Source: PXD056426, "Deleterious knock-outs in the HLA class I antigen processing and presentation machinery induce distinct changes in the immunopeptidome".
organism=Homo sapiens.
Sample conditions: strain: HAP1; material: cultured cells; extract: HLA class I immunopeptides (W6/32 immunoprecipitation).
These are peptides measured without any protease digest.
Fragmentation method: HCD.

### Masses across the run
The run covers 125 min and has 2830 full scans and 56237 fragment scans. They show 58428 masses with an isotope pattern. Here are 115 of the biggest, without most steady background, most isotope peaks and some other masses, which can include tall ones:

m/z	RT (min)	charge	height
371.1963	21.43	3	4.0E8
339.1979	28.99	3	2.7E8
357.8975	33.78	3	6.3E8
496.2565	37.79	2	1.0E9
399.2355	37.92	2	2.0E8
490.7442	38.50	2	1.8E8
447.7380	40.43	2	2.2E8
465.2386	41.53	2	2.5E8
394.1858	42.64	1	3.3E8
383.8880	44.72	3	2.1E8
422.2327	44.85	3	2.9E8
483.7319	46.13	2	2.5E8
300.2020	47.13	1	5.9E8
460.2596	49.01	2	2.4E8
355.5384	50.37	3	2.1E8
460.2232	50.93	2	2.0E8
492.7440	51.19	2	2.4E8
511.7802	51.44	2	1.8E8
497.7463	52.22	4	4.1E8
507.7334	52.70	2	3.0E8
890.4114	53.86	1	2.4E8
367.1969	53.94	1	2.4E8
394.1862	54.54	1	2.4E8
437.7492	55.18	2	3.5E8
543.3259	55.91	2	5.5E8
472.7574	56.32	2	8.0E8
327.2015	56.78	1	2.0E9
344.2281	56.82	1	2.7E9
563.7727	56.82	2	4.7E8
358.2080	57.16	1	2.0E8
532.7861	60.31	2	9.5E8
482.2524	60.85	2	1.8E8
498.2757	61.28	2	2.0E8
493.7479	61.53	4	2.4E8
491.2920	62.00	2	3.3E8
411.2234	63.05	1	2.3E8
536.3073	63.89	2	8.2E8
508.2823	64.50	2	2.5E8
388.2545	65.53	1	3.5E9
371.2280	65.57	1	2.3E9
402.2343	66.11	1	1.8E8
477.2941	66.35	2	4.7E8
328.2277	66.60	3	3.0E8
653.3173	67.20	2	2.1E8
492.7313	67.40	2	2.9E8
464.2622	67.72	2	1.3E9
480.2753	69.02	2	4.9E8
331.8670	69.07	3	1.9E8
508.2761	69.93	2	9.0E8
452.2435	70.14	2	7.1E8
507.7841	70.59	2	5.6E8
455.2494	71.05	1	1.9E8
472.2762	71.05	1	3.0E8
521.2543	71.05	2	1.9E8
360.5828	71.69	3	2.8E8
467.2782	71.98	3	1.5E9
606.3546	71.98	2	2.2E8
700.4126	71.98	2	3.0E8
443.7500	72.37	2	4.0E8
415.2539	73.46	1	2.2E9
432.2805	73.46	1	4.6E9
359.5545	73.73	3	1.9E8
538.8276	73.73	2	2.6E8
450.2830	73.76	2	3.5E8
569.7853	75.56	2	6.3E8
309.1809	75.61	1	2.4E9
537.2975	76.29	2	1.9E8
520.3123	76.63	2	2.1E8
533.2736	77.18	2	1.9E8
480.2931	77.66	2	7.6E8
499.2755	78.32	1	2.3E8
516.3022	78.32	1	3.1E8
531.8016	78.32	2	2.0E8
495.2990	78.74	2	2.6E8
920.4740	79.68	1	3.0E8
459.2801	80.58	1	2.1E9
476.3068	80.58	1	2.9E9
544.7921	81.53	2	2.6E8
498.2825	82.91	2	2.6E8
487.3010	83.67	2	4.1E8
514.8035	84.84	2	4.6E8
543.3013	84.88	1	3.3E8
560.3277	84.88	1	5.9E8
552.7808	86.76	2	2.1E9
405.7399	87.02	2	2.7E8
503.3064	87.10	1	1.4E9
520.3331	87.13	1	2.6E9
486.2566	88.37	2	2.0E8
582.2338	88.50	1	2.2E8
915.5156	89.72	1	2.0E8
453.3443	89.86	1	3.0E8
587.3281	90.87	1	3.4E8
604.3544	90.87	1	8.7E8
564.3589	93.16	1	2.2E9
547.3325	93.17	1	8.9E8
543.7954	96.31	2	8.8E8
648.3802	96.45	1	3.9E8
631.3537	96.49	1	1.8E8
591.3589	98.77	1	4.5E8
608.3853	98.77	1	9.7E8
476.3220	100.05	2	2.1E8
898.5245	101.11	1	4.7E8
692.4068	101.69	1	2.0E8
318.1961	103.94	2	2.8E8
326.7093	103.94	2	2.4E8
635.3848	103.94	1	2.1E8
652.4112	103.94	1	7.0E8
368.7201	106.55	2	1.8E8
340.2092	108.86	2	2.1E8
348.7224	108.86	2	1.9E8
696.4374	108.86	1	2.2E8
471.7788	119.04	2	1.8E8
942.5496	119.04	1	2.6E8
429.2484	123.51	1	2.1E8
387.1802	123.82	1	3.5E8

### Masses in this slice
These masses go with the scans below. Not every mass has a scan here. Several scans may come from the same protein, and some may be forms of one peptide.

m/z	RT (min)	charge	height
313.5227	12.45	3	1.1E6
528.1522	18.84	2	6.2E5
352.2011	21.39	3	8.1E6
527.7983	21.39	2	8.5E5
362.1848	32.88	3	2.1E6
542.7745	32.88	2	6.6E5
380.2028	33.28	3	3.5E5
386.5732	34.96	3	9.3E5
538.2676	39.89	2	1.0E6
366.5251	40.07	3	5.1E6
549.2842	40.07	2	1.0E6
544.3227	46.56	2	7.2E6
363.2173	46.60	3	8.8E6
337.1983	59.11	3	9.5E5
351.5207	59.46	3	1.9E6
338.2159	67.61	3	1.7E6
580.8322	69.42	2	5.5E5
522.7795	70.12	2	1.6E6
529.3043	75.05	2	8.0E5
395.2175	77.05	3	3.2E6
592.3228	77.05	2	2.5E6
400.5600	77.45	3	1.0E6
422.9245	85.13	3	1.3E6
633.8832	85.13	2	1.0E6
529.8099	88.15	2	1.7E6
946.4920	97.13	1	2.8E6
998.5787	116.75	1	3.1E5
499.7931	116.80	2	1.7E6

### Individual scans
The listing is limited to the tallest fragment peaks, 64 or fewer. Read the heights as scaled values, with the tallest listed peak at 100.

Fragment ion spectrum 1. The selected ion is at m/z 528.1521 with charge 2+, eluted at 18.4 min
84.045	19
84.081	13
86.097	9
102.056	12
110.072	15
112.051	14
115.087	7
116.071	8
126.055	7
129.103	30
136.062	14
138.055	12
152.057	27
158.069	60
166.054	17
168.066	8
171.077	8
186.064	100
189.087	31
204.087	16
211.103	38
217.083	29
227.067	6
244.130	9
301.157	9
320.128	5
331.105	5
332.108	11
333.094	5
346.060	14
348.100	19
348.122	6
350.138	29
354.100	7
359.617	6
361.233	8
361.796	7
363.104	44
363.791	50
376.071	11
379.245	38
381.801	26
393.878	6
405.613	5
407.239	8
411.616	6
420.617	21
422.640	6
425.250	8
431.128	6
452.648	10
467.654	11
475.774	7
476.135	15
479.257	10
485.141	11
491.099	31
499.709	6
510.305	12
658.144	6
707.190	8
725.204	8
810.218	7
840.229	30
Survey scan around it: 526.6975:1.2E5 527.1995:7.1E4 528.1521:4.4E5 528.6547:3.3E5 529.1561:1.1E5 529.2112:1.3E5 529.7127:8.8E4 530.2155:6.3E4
Ranked matches: no confident match

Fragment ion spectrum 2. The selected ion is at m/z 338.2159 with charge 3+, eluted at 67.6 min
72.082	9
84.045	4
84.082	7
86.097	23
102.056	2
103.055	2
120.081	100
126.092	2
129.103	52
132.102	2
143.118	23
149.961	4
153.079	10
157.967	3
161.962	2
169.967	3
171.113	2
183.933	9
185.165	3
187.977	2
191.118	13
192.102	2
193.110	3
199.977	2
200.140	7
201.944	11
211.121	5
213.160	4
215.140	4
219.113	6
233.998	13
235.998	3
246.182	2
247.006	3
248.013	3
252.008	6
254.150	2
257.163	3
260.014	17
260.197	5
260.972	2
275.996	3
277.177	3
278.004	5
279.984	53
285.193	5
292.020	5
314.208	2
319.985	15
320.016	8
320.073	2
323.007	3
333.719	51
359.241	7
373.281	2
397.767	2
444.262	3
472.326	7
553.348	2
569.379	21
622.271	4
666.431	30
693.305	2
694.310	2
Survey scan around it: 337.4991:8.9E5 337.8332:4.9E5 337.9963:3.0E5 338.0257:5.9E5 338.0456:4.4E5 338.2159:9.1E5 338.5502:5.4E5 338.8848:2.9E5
Ranked matches:
1. FAKPPLRAL | near certain, 99%
Assigned peaks: {"84.08": "immonium K-NH3", "86.10": "immonium L/I", "120.08": "immonium F", "132.10": "y1", "191.12": "a2", "200.14": "internal AK", "219.11": "b2", "285.19": "y5++", "333.72": "y6++", "359.24": "y3", "397.77": "y7++", "444.26": "b4", "472.33": "y4", "569.38": "y5", "666.43": "y6"}

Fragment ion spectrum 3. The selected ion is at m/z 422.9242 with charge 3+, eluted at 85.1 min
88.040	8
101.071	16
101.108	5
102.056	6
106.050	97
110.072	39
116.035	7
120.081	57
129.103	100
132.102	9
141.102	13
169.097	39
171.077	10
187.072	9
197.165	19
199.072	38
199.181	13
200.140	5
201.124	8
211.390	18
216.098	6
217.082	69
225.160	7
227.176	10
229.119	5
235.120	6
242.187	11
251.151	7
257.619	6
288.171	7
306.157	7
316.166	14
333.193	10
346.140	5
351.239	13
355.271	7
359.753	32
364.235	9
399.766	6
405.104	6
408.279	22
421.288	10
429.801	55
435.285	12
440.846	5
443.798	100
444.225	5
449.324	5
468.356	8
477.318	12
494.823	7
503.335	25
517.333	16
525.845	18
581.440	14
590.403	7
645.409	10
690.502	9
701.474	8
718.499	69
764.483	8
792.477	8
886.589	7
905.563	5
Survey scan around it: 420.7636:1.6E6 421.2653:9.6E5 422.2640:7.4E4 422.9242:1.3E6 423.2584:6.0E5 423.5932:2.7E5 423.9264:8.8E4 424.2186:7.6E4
Ranked matches:
1. KLLLLHPAFQS | near certain, 99%
Assigned peaks: {"88.04": "y1-H2O", "101.07": "immonium Q", "101.11": "a1", "106.05": "y1", "110.07": "immonium H", "120.08": "immonium F", "141.10": "internal PA-CO", "169.10": "internal PA", "199.18": "internal LL-CO", "216.10": "y2-H2O", "217.08": "y2-NH3", "225.16": "b2-NH3", "227.18": "internal LL", "235.12": "internal HP", "242.19": "b2", "251.15": "internal LH", "306.16": "internal HPA", "316.17": "internal PAF", "351.24": "b6-NH3++", "355.27": "b3", "359.75": "b6++", "364.24": "internal LLH", "399.77": "b7-NH3++", "408.28": "b7++", "435.29": "b8-NH3++", "443.80": "b8++", "444.23": "internal PAFQ", "468.36": "b4", "477.32": "internal LLLH", "517.33": "b9++", "581.44": "b5", "690.50": "a6", "701.47": "b6-NH3", "718.50": "b6", "886.59": "b8"}

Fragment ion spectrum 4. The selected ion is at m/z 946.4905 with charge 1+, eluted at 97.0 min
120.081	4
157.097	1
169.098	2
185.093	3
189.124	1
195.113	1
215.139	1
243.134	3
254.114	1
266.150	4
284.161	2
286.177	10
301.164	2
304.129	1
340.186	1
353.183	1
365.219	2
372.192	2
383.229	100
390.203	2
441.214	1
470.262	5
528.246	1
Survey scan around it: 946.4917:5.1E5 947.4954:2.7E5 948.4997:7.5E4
Ranked matches:
1. ELFSSPPAV | near certain, 99%
Assigned peaks: {"120.08": "immonium F", "157.10": "internal SP-CO", "169.10": "internal PA", "185.09": "internal SP", "189.12": "y2", "195.11": "internal PP", "215.14": "a2", "243.13": "b2", "266.15": "internal PPA", "286.18": "y3", "353.18": "internal SPPA", "365.22": "y4-H2O", "383.23": "y4", "390.20": "b3", "470.26": "y5"}

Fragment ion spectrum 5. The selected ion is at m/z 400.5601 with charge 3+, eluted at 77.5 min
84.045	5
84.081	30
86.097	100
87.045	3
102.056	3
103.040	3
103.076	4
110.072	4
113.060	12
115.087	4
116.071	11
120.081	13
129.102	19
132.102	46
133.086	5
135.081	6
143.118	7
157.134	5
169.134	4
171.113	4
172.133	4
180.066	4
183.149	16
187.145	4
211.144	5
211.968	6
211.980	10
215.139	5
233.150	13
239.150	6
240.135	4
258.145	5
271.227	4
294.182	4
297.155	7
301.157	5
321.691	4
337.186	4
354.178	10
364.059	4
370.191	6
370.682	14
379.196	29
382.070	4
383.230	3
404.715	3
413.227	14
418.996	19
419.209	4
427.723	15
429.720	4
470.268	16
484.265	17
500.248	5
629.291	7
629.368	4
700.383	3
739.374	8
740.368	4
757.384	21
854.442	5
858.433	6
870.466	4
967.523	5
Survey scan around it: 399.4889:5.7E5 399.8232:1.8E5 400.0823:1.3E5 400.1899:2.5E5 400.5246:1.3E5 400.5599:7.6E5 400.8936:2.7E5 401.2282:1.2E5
Ranked matches:
1. KEDRIDPLTL | near certain, 99%
Assigned peaks: {"84.05": "immonium E-H2O", "84.08": "immonium K-NH3", "86.10": "immonium L/I", "102.06": "immonium E", "132.10": "y1", "183.15": "internal PL-CO", "211.14": "internal PL", "215.14": "y2-H2O", "233.15": "y2", "240.14": "b2-H2O", "258.15": "b2", "370.19": "b6-H2O++", "370.68": "b6-NH3++", "379.20": "b6++", "419.21": "b7-NH3++", "427.72": "b7++", "484.27": "b8++", "500.25": "internal DRID", "739.37": "b6-H2O", "757.38": "b6", "854.44": "b7", "967.52": "b8"}

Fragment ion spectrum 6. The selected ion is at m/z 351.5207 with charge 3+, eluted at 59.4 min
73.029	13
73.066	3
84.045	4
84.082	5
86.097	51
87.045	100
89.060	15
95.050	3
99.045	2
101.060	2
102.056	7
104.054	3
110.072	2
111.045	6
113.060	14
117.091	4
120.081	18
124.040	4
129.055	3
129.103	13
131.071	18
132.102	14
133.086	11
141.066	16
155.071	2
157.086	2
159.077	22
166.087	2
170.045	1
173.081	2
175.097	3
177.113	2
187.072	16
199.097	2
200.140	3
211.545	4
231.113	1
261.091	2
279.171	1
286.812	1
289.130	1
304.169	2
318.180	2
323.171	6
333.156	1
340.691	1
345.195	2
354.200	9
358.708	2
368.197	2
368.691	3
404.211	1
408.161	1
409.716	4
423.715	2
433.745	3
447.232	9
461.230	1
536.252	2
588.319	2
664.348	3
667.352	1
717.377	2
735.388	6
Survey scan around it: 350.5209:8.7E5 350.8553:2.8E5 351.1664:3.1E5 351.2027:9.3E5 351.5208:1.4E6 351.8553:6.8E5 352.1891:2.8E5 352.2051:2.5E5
Ranked matches:
1. GEAKKMEFL | near certain, 99%
Assigned peaks: {"84.05": "immonium E-H2O", "84.08": "immonium K-NH3", "86.10": "immonium L/I", "102.06": "immonium E", "104.05": "immonium M", "120.08": "immonium F", "132.10": "y1", "159.08": "a2", "187.07": "b2", "279.17": "y2", "323.17": "b6++", "368.20": "b4-H2O", "408.16": "internal MEF", "433.75": "y7++", "461.23": "b8++", "536.25": "internal KMEF", "667.35": "y5"}

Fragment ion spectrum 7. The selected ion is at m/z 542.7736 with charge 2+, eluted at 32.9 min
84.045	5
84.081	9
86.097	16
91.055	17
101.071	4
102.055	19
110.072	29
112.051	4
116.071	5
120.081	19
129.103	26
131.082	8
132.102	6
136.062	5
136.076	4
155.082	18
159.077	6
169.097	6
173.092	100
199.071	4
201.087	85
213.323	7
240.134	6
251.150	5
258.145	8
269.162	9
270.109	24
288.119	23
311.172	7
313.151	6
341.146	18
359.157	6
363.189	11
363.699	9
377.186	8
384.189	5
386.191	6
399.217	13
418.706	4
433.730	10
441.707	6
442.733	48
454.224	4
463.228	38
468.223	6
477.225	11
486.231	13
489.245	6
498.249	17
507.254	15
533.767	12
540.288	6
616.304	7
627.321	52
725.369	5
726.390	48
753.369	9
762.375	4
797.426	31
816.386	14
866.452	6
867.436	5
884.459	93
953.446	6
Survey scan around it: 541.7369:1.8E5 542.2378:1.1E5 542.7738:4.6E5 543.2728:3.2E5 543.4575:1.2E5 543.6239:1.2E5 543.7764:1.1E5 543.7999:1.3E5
Ranked matches:
1. AESAVSRDHL | near certain, 99%
Assigned peaks: {"84.05": "immonium E-H2O", "86.10": "immonium L/I", "102.06": "immonium E", "110.07": "immonium H", "131.08": "internal SA-CO", "132.10": "y1", "159.08": "internal SA", "173.09": "a2", "201.09": "b2", "240.13": "internal SAV-H2O", "251.15": "y2-H2O", "258.15": "internal SAV", "269.16": "y2", "270.11": "b3-H2O", "288.12": "b3", "341.15": "b4-H2O", "359.16": "b4", "363.70": "y6++", "384.19": "y3", "399.22": "y7++", "433.73": "y8-H2O++", "442.73": "y8++", "468.22": "b9-H2O++", "477.23": "b9++", "498.25": "y9-H2O++", "507.25": "y9++", "533.77": "precursor-H2O++", "540.29": "y4", "627.32": "y5", "726.39": "y6", "797.43": "y7", "816.39": "b8", "866.45": "y8-H2O", "867.44": "y8-NH3", "884.46": "y8", "953.45": "b9"}

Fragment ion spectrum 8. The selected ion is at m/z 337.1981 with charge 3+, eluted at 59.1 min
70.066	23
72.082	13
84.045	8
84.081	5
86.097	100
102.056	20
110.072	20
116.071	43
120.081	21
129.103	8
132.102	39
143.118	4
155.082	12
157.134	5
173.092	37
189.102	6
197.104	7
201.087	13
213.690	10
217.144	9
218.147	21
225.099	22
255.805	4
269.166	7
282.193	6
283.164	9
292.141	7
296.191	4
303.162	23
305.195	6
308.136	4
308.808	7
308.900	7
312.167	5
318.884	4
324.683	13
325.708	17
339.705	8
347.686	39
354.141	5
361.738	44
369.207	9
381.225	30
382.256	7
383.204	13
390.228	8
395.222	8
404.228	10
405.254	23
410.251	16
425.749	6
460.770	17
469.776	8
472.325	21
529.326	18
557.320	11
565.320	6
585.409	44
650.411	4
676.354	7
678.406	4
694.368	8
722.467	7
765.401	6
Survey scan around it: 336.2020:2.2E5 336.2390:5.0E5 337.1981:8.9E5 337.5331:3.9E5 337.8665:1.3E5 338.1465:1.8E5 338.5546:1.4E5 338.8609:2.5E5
Ranked matches:
1. AESHLRAIL | near certain, 99%
Assigned peaks: {"84.05": "immonium E-H2O", "86.10": "immonium L/I", "102.06": "immonium E", "110.07": "immonium H", "132.10": "y1", "173.09": "a2", "197.10": "internal SH-CO", "201.09": "b2", "225.10": "internal SH", "347.69": "b6++", "354.14": "internal ESH", "361.74": "y6++", "383.20": "b7++", "405.25": "y7++", "460.77": "y8-H2O++", "469.78": "y8++", "472.33": "y4", "585.41": "y5", "676.35": "b6-H2O", "694.37": "b6", "722.47": "y6", "765.40": "b7"}

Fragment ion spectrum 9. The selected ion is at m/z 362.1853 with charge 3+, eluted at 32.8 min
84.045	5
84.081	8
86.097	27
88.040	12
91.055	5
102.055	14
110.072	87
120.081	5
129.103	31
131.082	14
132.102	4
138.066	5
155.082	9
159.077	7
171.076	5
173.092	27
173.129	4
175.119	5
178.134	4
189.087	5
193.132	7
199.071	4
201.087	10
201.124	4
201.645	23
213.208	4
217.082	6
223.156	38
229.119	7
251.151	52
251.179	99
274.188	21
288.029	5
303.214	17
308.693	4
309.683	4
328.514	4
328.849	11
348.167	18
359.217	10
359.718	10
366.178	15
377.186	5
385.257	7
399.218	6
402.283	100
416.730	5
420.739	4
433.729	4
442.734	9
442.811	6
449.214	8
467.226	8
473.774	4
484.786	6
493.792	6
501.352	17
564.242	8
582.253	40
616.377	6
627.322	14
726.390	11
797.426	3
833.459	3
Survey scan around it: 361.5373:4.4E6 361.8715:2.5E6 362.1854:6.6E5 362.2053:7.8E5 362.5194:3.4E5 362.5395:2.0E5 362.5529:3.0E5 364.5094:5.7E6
The same neutral mass as scan 7, in a different charge state and at about the same time. Shared peaks include that scan's b2, y1, y5, y6, y7, y7++ and y8++.
Ranked matches:
1. AESAVSRDHL | near certain, 99%
Assigned peaks: {"84.05": "immonium E-H2O", "86.10": "immonium L/I", "88.04": "immonium D", "102.06": "immonium E", "110.07": "immonium H", "132.10": "y1", "173.09": "a2", "201.09": "b2", "366.18": "y3-H2O", "399.22": "y7++", "433.73": "y8-H2O++", "442.73": "y8++", "627.32": "y5", "726.39": "y6", "797.43": "y7"}
Probably mixed in: HLDTDVKRV (3+, m/z 361.54): b2 251.15, y2 274.19, y3 402.28, b4 467.23, y4 501.35, b5 582.25, y5 616.38

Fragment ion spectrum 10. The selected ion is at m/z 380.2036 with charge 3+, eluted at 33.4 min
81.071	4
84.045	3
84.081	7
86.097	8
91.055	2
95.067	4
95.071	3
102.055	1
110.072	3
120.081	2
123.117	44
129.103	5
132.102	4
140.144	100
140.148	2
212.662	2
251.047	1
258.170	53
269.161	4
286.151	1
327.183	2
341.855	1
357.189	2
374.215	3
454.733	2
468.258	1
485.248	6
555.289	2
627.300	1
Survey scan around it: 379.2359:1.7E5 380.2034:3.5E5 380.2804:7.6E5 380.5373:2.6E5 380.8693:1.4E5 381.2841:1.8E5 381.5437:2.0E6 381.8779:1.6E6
Ranked matches:
1. REAQVSAQHL | very likely, 90%
Assigned peaks: {"84.05": "immonium E-H2O", "86.10": "immonium L/I", "102.06": "immonium E", "110.07": "immonium H", "132.10": "y1", "269.16": "y2", "286.15": "b2", "357.19": "b3", "468.26": "y4", "485.25": "b4", "555.29": "y5"}

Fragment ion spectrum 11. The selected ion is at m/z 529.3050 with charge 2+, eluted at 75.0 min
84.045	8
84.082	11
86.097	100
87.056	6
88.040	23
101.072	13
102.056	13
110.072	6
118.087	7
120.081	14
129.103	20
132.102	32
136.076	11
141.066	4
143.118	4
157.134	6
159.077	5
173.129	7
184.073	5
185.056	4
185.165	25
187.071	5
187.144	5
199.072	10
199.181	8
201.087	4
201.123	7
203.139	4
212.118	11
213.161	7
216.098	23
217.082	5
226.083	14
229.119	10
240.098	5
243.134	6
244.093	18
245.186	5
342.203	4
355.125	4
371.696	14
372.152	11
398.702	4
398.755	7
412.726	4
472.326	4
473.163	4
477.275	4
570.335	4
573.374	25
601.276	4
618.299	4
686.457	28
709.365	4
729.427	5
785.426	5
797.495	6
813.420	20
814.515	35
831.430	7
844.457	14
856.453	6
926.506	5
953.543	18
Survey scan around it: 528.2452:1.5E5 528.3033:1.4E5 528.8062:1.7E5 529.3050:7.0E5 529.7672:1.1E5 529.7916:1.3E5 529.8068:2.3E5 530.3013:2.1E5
Ranked matches:
1. NEQLTRAIL | near certain, 99%
Assigned peaks: {"84.05": "immonium E-H2O", "86.10": "immonium L/I", "87.06": "a1", "101.07": "immonium Q", "102.06": "immonium E", "132.10": "y1", "216.10": "a2", "226.08": "b2-H2O", "244.09": "b2", "245.19": "y2", "355.13": "b3-NH3", "371.70": "b6++", "372.15": "b3", "398.70": "b7-NH3++", "398.76": "y7-H2O++", "472.33": "y4", "573.37": "y5", "686.46": "y6", "785.43": "a7", "797.50": "y7-NH3", "813.42": "b7", "814.52": "y7", "926.51": "b8"}

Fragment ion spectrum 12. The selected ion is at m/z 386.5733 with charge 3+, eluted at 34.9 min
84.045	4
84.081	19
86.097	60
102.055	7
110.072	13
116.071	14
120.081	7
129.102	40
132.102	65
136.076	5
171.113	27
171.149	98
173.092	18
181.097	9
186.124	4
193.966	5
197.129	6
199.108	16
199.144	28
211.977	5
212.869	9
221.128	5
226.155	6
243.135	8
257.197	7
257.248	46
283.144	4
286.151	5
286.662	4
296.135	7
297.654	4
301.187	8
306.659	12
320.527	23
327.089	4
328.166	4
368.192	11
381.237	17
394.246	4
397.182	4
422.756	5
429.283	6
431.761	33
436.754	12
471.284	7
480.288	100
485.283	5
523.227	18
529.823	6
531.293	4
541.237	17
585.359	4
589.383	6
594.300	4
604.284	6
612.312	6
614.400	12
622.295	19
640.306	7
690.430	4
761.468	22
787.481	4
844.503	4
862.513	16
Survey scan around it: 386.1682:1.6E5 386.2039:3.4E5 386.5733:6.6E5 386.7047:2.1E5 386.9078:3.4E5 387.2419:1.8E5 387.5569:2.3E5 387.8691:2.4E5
Ranked matches:
1. VVPTFGKKKGP | near certain, 99%
Assigned peaks: {"84.08": "immonium K-NH3", "116.07": "y1", "120.08": "immonium F", "171.11": "internal PT-CO", "171.15": "a2", "173.09": "y2", "181.10": "internal PT-H2O", "186.12": "internal GK", "197.13": "internal VP", "199.11": "internal PT", "199.14": "b2", "257.20": "internal KK", "301.19": "y3", "320.53": "y9+++", "381.24": "y7++", "422.76": "y8-H2O++", "429.28": "y4", "431.76": "y8++", "471.28": "y9-H2O++", "480.29": "y9++", "529.82": "y10++", "531.29": "internal PTFGK", "614.40": "y6", "761.47": "y7", "844.50": "y8-H2O", "862.51": "y8"}

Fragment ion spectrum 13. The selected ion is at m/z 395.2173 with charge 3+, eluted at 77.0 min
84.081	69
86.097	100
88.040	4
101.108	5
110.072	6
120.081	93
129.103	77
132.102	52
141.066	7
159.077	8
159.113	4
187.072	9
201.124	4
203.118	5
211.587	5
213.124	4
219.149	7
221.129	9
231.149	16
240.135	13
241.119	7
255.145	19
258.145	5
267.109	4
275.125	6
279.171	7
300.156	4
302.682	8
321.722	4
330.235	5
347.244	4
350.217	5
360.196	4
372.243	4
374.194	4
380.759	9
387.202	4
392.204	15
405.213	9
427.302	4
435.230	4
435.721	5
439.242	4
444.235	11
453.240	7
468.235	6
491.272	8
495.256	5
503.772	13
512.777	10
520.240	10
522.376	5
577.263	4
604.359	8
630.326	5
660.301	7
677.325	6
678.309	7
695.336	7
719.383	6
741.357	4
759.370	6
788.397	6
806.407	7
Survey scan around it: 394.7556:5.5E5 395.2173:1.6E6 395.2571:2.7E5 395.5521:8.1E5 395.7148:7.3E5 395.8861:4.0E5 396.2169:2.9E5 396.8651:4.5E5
Ranked matches:
1. KEFDGTKVFL | near certain, 99%
Assigned peaks: {"84.08": "immonium K-NH3", "86.10": "immonium L/I", "88.04": "immonium D", "101.11": "a1", "120.08": "immonium F", "132.10": "y1", "141.07": "internal GT-H2O", "159.08": "internal GT", "240.14": "b2-H2O", "241.12": "b2-NH3", "258.15": "b2", "279.17": "y2", "387.20": "b3-H2O", "405.21": "b3", "444.24": "b8-H2O++", "453.24": "b8++", "520.24": "b4", "577.26": "b5", "660.30": "b6-H2O", "678.31": "b6", "788.40": "b7-H2O", "806.41": "b7"}

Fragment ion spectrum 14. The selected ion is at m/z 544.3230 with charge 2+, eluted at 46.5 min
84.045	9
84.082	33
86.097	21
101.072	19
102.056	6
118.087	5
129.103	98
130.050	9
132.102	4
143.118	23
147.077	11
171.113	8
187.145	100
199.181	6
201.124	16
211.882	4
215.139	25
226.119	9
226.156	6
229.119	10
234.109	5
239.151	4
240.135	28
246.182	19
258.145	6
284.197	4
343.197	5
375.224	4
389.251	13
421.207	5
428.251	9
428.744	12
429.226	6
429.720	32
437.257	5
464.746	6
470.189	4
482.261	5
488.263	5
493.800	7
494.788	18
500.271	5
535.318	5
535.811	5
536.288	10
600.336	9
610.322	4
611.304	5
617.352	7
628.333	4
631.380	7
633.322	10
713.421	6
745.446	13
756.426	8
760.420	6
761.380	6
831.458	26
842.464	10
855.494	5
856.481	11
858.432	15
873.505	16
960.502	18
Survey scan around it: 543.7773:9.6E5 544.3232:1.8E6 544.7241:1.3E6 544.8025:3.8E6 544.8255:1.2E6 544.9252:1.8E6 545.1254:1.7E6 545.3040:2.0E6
Ranked matches:
1. TLQKEIEKV | near certain, 99%
Assigned peaks: {"84.05": "immonium E-H2O", "84.08": "immonium K-NH3", "86.10": "immonium L/I", "101.07": "immonium Q", "102.06": "immonium E", "118.09": "y1", "187.15": "a2", "215.14": "b2", "246.18": "y2", "343.20": "b3", "375.22": "y3", "428.25": "y7-H2O++", "428.74": "y7-NH3++", "437.26": "y7++", "493.80": "y8++", "500.27": "internal KEIE", "535.32": "precursor-H2O++", "535.81": "precursor-NH3++", "600.34": "b5", "617.35": "y5", "713.42": "b6", "745.45": "y6", "842.46": "b7", "855.49": "y7-H2O", "856.48": "y7-NH3", "873.51": "y7"}

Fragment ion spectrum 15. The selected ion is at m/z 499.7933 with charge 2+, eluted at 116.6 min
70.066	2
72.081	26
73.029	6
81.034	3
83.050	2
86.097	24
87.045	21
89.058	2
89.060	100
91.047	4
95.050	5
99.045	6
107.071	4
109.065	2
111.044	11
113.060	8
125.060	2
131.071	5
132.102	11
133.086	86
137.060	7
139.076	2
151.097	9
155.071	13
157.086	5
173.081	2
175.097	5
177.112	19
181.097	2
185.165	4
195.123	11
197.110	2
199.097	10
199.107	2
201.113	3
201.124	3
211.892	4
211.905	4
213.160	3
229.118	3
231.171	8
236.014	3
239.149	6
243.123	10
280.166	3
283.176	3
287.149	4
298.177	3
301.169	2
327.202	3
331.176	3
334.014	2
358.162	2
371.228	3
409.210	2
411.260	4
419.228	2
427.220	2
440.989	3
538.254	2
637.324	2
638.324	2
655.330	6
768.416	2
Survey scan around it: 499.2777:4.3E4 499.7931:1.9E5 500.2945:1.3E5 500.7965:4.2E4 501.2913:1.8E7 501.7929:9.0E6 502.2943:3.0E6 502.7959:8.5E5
Ranked matches:
1. VEEPTVLVL | very likely, 90%
2. PDLTEVLVI | long shot, 5%
Assigned peaks (top candidate): {"70.07": "immonium P", "72.08": "immonium V", "86.10": "immonium L/I", "132.10": "y1", "201.12": "a2", "213.16": "y2-H2O", "229.12": "b2", "231.17": "y2", "358.16": "b3", "538.25": "b5-H2O", "637.32": "b6-H2O", "655.33": "b6", "768.42": "b7"}

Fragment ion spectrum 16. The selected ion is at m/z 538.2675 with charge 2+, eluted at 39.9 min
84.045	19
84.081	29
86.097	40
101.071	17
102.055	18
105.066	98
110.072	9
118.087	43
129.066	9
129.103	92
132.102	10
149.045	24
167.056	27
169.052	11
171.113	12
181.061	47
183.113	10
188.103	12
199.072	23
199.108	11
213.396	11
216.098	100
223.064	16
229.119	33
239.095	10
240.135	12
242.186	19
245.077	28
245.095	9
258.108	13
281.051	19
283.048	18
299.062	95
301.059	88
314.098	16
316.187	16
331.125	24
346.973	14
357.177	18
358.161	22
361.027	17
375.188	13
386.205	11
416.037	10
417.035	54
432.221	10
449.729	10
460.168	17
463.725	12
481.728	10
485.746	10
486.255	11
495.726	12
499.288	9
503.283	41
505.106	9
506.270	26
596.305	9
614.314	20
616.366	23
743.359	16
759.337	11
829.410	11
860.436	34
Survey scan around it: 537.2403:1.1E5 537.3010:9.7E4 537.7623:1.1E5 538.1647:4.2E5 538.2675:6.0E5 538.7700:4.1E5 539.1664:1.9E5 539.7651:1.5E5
Ranked matches:
1. SQDEIKQEV | near certain, 99%
Assigned peaks: {"84.05": "immonium E-H2O", "84.08": "immonium K-NH3", "86.10": "immonium L/I", "101.07": "immonium Q", "102.06": "immonium E", "118.09": "y1", "188.10": "a2", "199.07": "b2-NH3", "216.10": "b2", "229.12": "y2-H2O", "314.10": "b3-NH3", "331.13": "b3", "357.18": "y3-H2O", "358.16": "y3-NH3", "375.19": "y3", "386.21": "internal KQE", "460.17": "b4", "485.75": "y8-H2O++", "486.26": "y4-NH3", "499.29": "internal EIKQ", "503.28": "y4", "616.37": "y5", "829.41": "b7", "860.44": "y7"}

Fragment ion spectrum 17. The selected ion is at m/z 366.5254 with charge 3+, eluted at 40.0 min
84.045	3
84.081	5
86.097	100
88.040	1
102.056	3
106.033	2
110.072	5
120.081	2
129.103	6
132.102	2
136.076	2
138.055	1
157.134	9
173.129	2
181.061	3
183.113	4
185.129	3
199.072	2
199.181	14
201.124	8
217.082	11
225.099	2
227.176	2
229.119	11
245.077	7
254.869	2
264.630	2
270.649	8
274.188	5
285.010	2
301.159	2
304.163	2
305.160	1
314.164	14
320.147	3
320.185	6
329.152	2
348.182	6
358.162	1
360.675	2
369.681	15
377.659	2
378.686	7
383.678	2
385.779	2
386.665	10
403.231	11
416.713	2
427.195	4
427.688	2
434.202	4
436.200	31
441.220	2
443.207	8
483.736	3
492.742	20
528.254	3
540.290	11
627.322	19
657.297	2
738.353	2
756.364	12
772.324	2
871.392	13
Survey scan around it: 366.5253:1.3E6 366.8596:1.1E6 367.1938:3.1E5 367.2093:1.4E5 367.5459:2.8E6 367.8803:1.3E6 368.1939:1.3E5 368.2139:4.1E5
Ranked matches:
1. ILDESHERV | near certain, 99%
Assigned peaks: {"84.05": "immonium E-H2O", "86.10": "immonium L/I", "88.04": "immonium D", "102.06": "immonium E", "110.07": "immonium H", "199.07": "internal ES-H2O", "199.18": "a2", "201.12": "internal LD-CO", "217.08": "internal ES", "225.10": "internal SH", "227.18": "b2", "229.12": "internal LD", "245.08": "internal DE", "270.65": "y4++", "274.19": "y2", "305.16": "y5-H2O++", "314.16": "y5++", "358.16": "internal LDE", "369.68": "y6-H2O++", "378.69": "y6++", "403.23": "y3", "427.20": "y7-H2O++", "427.69": "y7-NH3++", "436.20": "y7++", "483.74": "y8-H2O++", "492.74": "y8++", "540.29": "y4", "627.32": "y5", "738.35": "y6-H2O", "756.36": "y6", "871.39": "y7"}

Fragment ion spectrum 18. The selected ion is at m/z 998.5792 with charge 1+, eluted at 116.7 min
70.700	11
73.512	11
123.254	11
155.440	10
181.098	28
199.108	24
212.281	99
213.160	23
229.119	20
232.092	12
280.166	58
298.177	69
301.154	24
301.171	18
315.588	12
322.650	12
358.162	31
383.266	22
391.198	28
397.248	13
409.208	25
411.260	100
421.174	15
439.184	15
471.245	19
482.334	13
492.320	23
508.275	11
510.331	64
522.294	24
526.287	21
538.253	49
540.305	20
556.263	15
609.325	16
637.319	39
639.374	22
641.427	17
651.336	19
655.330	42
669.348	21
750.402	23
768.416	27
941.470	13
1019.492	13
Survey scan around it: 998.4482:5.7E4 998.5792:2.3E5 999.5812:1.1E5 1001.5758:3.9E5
Same neutral mass as scan 15, at another charge and at about the same time. Recurring here: scan 15's b2, b3, b6 and b7.
Ranked matches:
1. VEEPTVLVL | near certain, 98%
Assigned peaks: {"213.16": "y2-H2O", "229.12": "b2", "280.17": "internal PTV-H2O", "298.18": "internal PTV", "358.16": "b3", "411.26": "internal PTVL", "510.33": "internal PTVLV", "538.25": "b5-H2O", "556.26": "b5", "637.32": "b6-H2O", "641.43": "y6", "655.33": "b6", "750.40": "b7-H2O", "768.42": "b7"}

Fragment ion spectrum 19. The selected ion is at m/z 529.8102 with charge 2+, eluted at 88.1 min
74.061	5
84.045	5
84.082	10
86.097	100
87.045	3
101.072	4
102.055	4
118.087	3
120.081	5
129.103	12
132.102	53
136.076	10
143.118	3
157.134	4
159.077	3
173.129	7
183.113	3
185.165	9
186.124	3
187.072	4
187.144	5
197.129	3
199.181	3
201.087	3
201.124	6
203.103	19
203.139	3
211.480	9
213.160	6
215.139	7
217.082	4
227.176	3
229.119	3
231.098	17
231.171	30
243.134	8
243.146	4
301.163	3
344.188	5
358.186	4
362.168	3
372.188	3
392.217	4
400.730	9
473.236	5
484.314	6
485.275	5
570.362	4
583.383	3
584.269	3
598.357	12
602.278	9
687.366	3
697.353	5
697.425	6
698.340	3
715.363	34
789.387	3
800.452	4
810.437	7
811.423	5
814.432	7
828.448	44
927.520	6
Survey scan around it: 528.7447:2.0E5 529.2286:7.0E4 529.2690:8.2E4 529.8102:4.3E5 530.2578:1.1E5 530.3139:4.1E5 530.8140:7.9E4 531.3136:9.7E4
Ranked matches:
1. TENKELLVL | near certain, 99%
Assigned peaks: {"74.06": "a1", "84.05": "immonium E-H2O", "84.08": "immonium K-NH3", "86.10": "immonium L/I", "102.06": "immonium E", "132.10": "y1", "199.18": "internal LL-CO", "203.10": "a2", "213.16": "y2-H2O", "215.14": "internal EL-CO", "227.18": "internal LL", "231.10": "b2", "231.17": "y2", "243.13": "internal EL", "243.15": "internal NK", "358.19": "b6++", "372.19": "internal ENK", "473.24": "b4", "484.31": "internal KELL", "485.28": "internal NKEL", "584.27": "b5-H2O", "602.28": "b5", "687.37": "a6", "697.35": "b6-H2O", "698.34": "b6-NH3", "715.36": "b6", "800.45": "a7", "810.44": "b7-H2O", "811.42": "b7-NH3", "828.45": "b7", "927.52": "b8"}

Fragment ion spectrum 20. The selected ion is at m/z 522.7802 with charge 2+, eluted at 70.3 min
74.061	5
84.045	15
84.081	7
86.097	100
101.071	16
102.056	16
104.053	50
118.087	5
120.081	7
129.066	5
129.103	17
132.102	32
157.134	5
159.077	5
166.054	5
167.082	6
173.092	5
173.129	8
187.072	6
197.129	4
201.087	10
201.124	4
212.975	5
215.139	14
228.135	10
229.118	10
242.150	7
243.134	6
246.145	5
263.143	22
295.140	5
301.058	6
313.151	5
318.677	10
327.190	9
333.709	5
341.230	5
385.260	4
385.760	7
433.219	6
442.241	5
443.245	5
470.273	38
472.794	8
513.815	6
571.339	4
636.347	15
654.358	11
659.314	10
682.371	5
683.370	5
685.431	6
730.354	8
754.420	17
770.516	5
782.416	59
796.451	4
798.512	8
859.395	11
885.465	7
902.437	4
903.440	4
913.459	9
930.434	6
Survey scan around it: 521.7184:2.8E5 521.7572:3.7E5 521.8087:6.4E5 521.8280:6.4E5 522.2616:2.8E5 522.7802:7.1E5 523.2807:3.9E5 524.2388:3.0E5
Ranked matches:
1. RLAEPSQML | near certain, 99%
Assigned peaks: {"84.05": "immonium E-H2O", "86.10": "immonium L/I", "101.07": "immonium Q", "102.06": "immonium E", "104.05": "immonium M", "132.10": "y1", "173.09": "internal AE-CO", "201.09": "internal AE", "263.14": "y2", "295.14": "internal PSQ-H2O", "313.15": "internal PSQ", "318.68": "b6-H2O++", "341.23": "b3", "470.27": "b4", "636.35": "b6-H2O", "654.36": "b6", "754.42": "a7", "782.42": "b7", "885.47": "a8", "913.46": "b8"}

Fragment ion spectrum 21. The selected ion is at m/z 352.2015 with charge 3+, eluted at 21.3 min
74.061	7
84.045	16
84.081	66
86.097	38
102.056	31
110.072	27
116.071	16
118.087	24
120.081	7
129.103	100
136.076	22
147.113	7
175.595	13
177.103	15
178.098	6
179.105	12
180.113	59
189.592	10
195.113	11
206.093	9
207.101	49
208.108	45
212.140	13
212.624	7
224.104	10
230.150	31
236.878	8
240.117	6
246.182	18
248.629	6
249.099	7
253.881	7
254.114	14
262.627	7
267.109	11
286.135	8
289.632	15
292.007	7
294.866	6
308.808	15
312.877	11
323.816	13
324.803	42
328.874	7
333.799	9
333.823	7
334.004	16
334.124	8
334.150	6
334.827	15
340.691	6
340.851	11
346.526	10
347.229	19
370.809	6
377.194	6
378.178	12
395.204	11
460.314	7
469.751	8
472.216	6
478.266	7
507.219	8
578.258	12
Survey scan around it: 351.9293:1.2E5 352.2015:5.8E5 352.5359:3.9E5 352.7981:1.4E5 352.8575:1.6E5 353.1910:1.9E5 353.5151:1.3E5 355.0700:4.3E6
Ranked matches:
1. KEHEAITKV | near certain, 99%
Assigned peaks: {"74.06": "immonium T", "84.05": "immonium E-H2O", "84.08": "immonium K-NH3", "86.10": "immonium L/I", "102.06": "immonium E", "110.07": "immonium H", "118.09": "y1", "189.59": "b3-NH3++", "230.15": "a2", "246.18": "y2", "254.11": "b4-NH3++", "262.63": "b4++", "289.63": "b5-NH3++", "346.53": "precursor-NH3+++", "347.23": "y3", "377.19": "b3-H2O", "378.18": "b3-NH3", "395.20": "b3", "460.31": "y4", "507.22": "b4-NH3", "578.26": "b5-NH3"}

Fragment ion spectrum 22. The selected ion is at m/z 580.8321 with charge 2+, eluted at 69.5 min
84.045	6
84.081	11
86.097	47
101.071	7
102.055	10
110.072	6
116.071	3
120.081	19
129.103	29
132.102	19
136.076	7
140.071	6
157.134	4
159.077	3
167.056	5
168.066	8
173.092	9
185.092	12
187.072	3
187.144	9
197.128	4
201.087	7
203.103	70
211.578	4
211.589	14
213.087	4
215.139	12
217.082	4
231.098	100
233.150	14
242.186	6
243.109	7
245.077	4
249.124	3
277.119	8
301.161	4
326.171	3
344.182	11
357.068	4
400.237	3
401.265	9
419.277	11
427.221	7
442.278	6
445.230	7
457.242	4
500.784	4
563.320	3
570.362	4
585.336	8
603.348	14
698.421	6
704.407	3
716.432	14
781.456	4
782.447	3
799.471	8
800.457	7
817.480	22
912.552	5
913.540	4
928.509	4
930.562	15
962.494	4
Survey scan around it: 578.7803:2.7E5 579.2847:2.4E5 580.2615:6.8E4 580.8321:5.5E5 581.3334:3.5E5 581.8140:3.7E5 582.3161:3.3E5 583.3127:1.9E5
Ranked matches:
1. TELTLKNQTL | near certain, 99%
Assigned peaks: {"84.05": "immonium E-H2O", "84.08": "immonium K-NH3", "86.10": "immonium L/I", "101.07": "immonium Q", "102.06": "immonium E", "132.10": "y1", "203.10": "a2", "213.09": "b2-H2O", "215.14": "y2-H2O", "231.10": "b2", "233.15": "y2", "242.19": "internal LK", "243.11": "internal NQ", "326.17": "b3-H2O", "344.18": "b3", "400.24": "y7-H2O++", "427.22": "b4-H2O", "445.23": "b4", "457.24": "y4-H2O", "585.34": "y5-H2O", "603.35": "y5", "698.42": "y6-H2O", "716.43": "y6", "782.45": "b7-H2O", "799.47": "y7-H2O", "800.46": "b7", "817.48": "y7", "912.55": "y8-H2O", "913.54": "y8-NH3", "928.51": "b8", "930.56": "y8"}

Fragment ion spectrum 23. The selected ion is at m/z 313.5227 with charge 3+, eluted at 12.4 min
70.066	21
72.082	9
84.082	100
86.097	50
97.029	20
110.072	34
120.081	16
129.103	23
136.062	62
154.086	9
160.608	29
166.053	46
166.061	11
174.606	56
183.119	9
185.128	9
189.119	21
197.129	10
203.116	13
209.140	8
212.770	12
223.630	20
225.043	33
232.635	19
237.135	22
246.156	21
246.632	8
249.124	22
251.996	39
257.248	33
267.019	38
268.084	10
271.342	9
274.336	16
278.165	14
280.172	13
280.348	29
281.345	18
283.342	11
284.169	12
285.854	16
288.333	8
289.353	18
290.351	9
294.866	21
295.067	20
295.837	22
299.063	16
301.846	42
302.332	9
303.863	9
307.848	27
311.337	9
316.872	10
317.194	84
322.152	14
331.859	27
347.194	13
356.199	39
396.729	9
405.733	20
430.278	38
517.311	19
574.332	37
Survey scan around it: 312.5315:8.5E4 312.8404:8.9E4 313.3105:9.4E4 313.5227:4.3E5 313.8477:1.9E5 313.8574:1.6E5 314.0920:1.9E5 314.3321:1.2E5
Ranked matches:
1. KVHGSLARA | near certain, 99%
Assigned peaks: {"72.08": "immonium V", "84.08": "immonium K-NH3", "86.10": "immonium L/I", "110.07": "immonium H", "174.61": "b3-NH3++", "183.12": "b3++", "203.12": "b4-NH3++", "246.16": "y2", "246.63": "b5-NH3++", "307.85": "precursor-NH3+++", "317.19": "y3", "347.19": "y7-H2O++", "356.20": "y7++", "396.73": "y8-H2O++", "405.73": "y8++", "430.28": "y4", "517.31": "y5", "574.33": "y6"}

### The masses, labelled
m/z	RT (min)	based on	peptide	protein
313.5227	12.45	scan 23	KVHGSLARA	FAU
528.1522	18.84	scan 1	unlabelled	-
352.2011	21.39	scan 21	KEHEAITKV	KAT8
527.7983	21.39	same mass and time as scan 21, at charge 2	KEHEAITKV	KAT8
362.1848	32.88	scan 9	AESAVSRDHL	SMYD4
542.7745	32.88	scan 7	AESAVSRDHL	SMYD4
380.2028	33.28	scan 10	REAQVSAQHL	CIT
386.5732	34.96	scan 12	VVPTFGKKKGP	FAU
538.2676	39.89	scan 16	SQDEIKQEV	DNA2
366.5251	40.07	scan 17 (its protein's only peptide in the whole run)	ILDESHERV	LSM8 (rests on one peptide)
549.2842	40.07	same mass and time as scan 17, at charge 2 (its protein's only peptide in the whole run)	ILDESHERV	LSM8 (rests on one peptide)
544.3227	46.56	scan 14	TLQKEIEKV	UACA
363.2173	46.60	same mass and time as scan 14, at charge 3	TLQKEIEKV	UACA
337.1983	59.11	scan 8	AESHLRAIL	PWWP3A
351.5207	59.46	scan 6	GEAKKMEFL	INTS11
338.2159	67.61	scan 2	FAKPPLRAL	TTC28
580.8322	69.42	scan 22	TELTLKNQTL	UACA
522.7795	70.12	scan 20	RLAEPSQML	CTNNB1
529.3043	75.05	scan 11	NEQLTRAIL	CHCHD3
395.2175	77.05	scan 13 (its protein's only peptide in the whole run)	KEFDGTKVFL	NSUN6 (rests on one peptide)
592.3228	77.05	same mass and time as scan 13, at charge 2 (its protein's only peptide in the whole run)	KEFDGTKVFL	NSUN6 (rests on one peptide)
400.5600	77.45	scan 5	KEDRIDPLTL	BBS1
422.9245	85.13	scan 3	KLLLLHPAFQS	SLC39A14
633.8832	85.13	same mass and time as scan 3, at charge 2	KLLLLHPAFQS	SLC39A14
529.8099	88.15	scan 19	TENKELLVL	BBS1
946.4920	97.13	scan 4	ELFSSPPAV	NFAT5
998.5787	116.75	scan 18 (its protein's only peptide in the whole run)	VEEPTVLVL	EME1 (rests on one peptide)
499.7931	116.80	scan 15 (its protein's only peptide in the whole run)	VEEPTVLVL	EME1 (rests on one peptide)

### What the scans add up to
- Scans 5 and 19: 2 peptides of BBSome complex member BBS1 (BBS1, Q8NFJ9). These scans cover residues 143-152 and 223-231 of its 593 residues.
- Scans 12 and 23: 2 peptides of Ubiquitin-like FUBI-ribosomal protein eS30 fusion protein (FAU, P62861). These scans cover residues 75-83 and 119-129 of its 133 residues.
- Scans 14 and 22: 2 peptides of Uveal autoantigen with coiled-coil domains and ankyrin repeats (UACA, Q9BZF9). These scans cover residues 706-722 of its 1416 residues.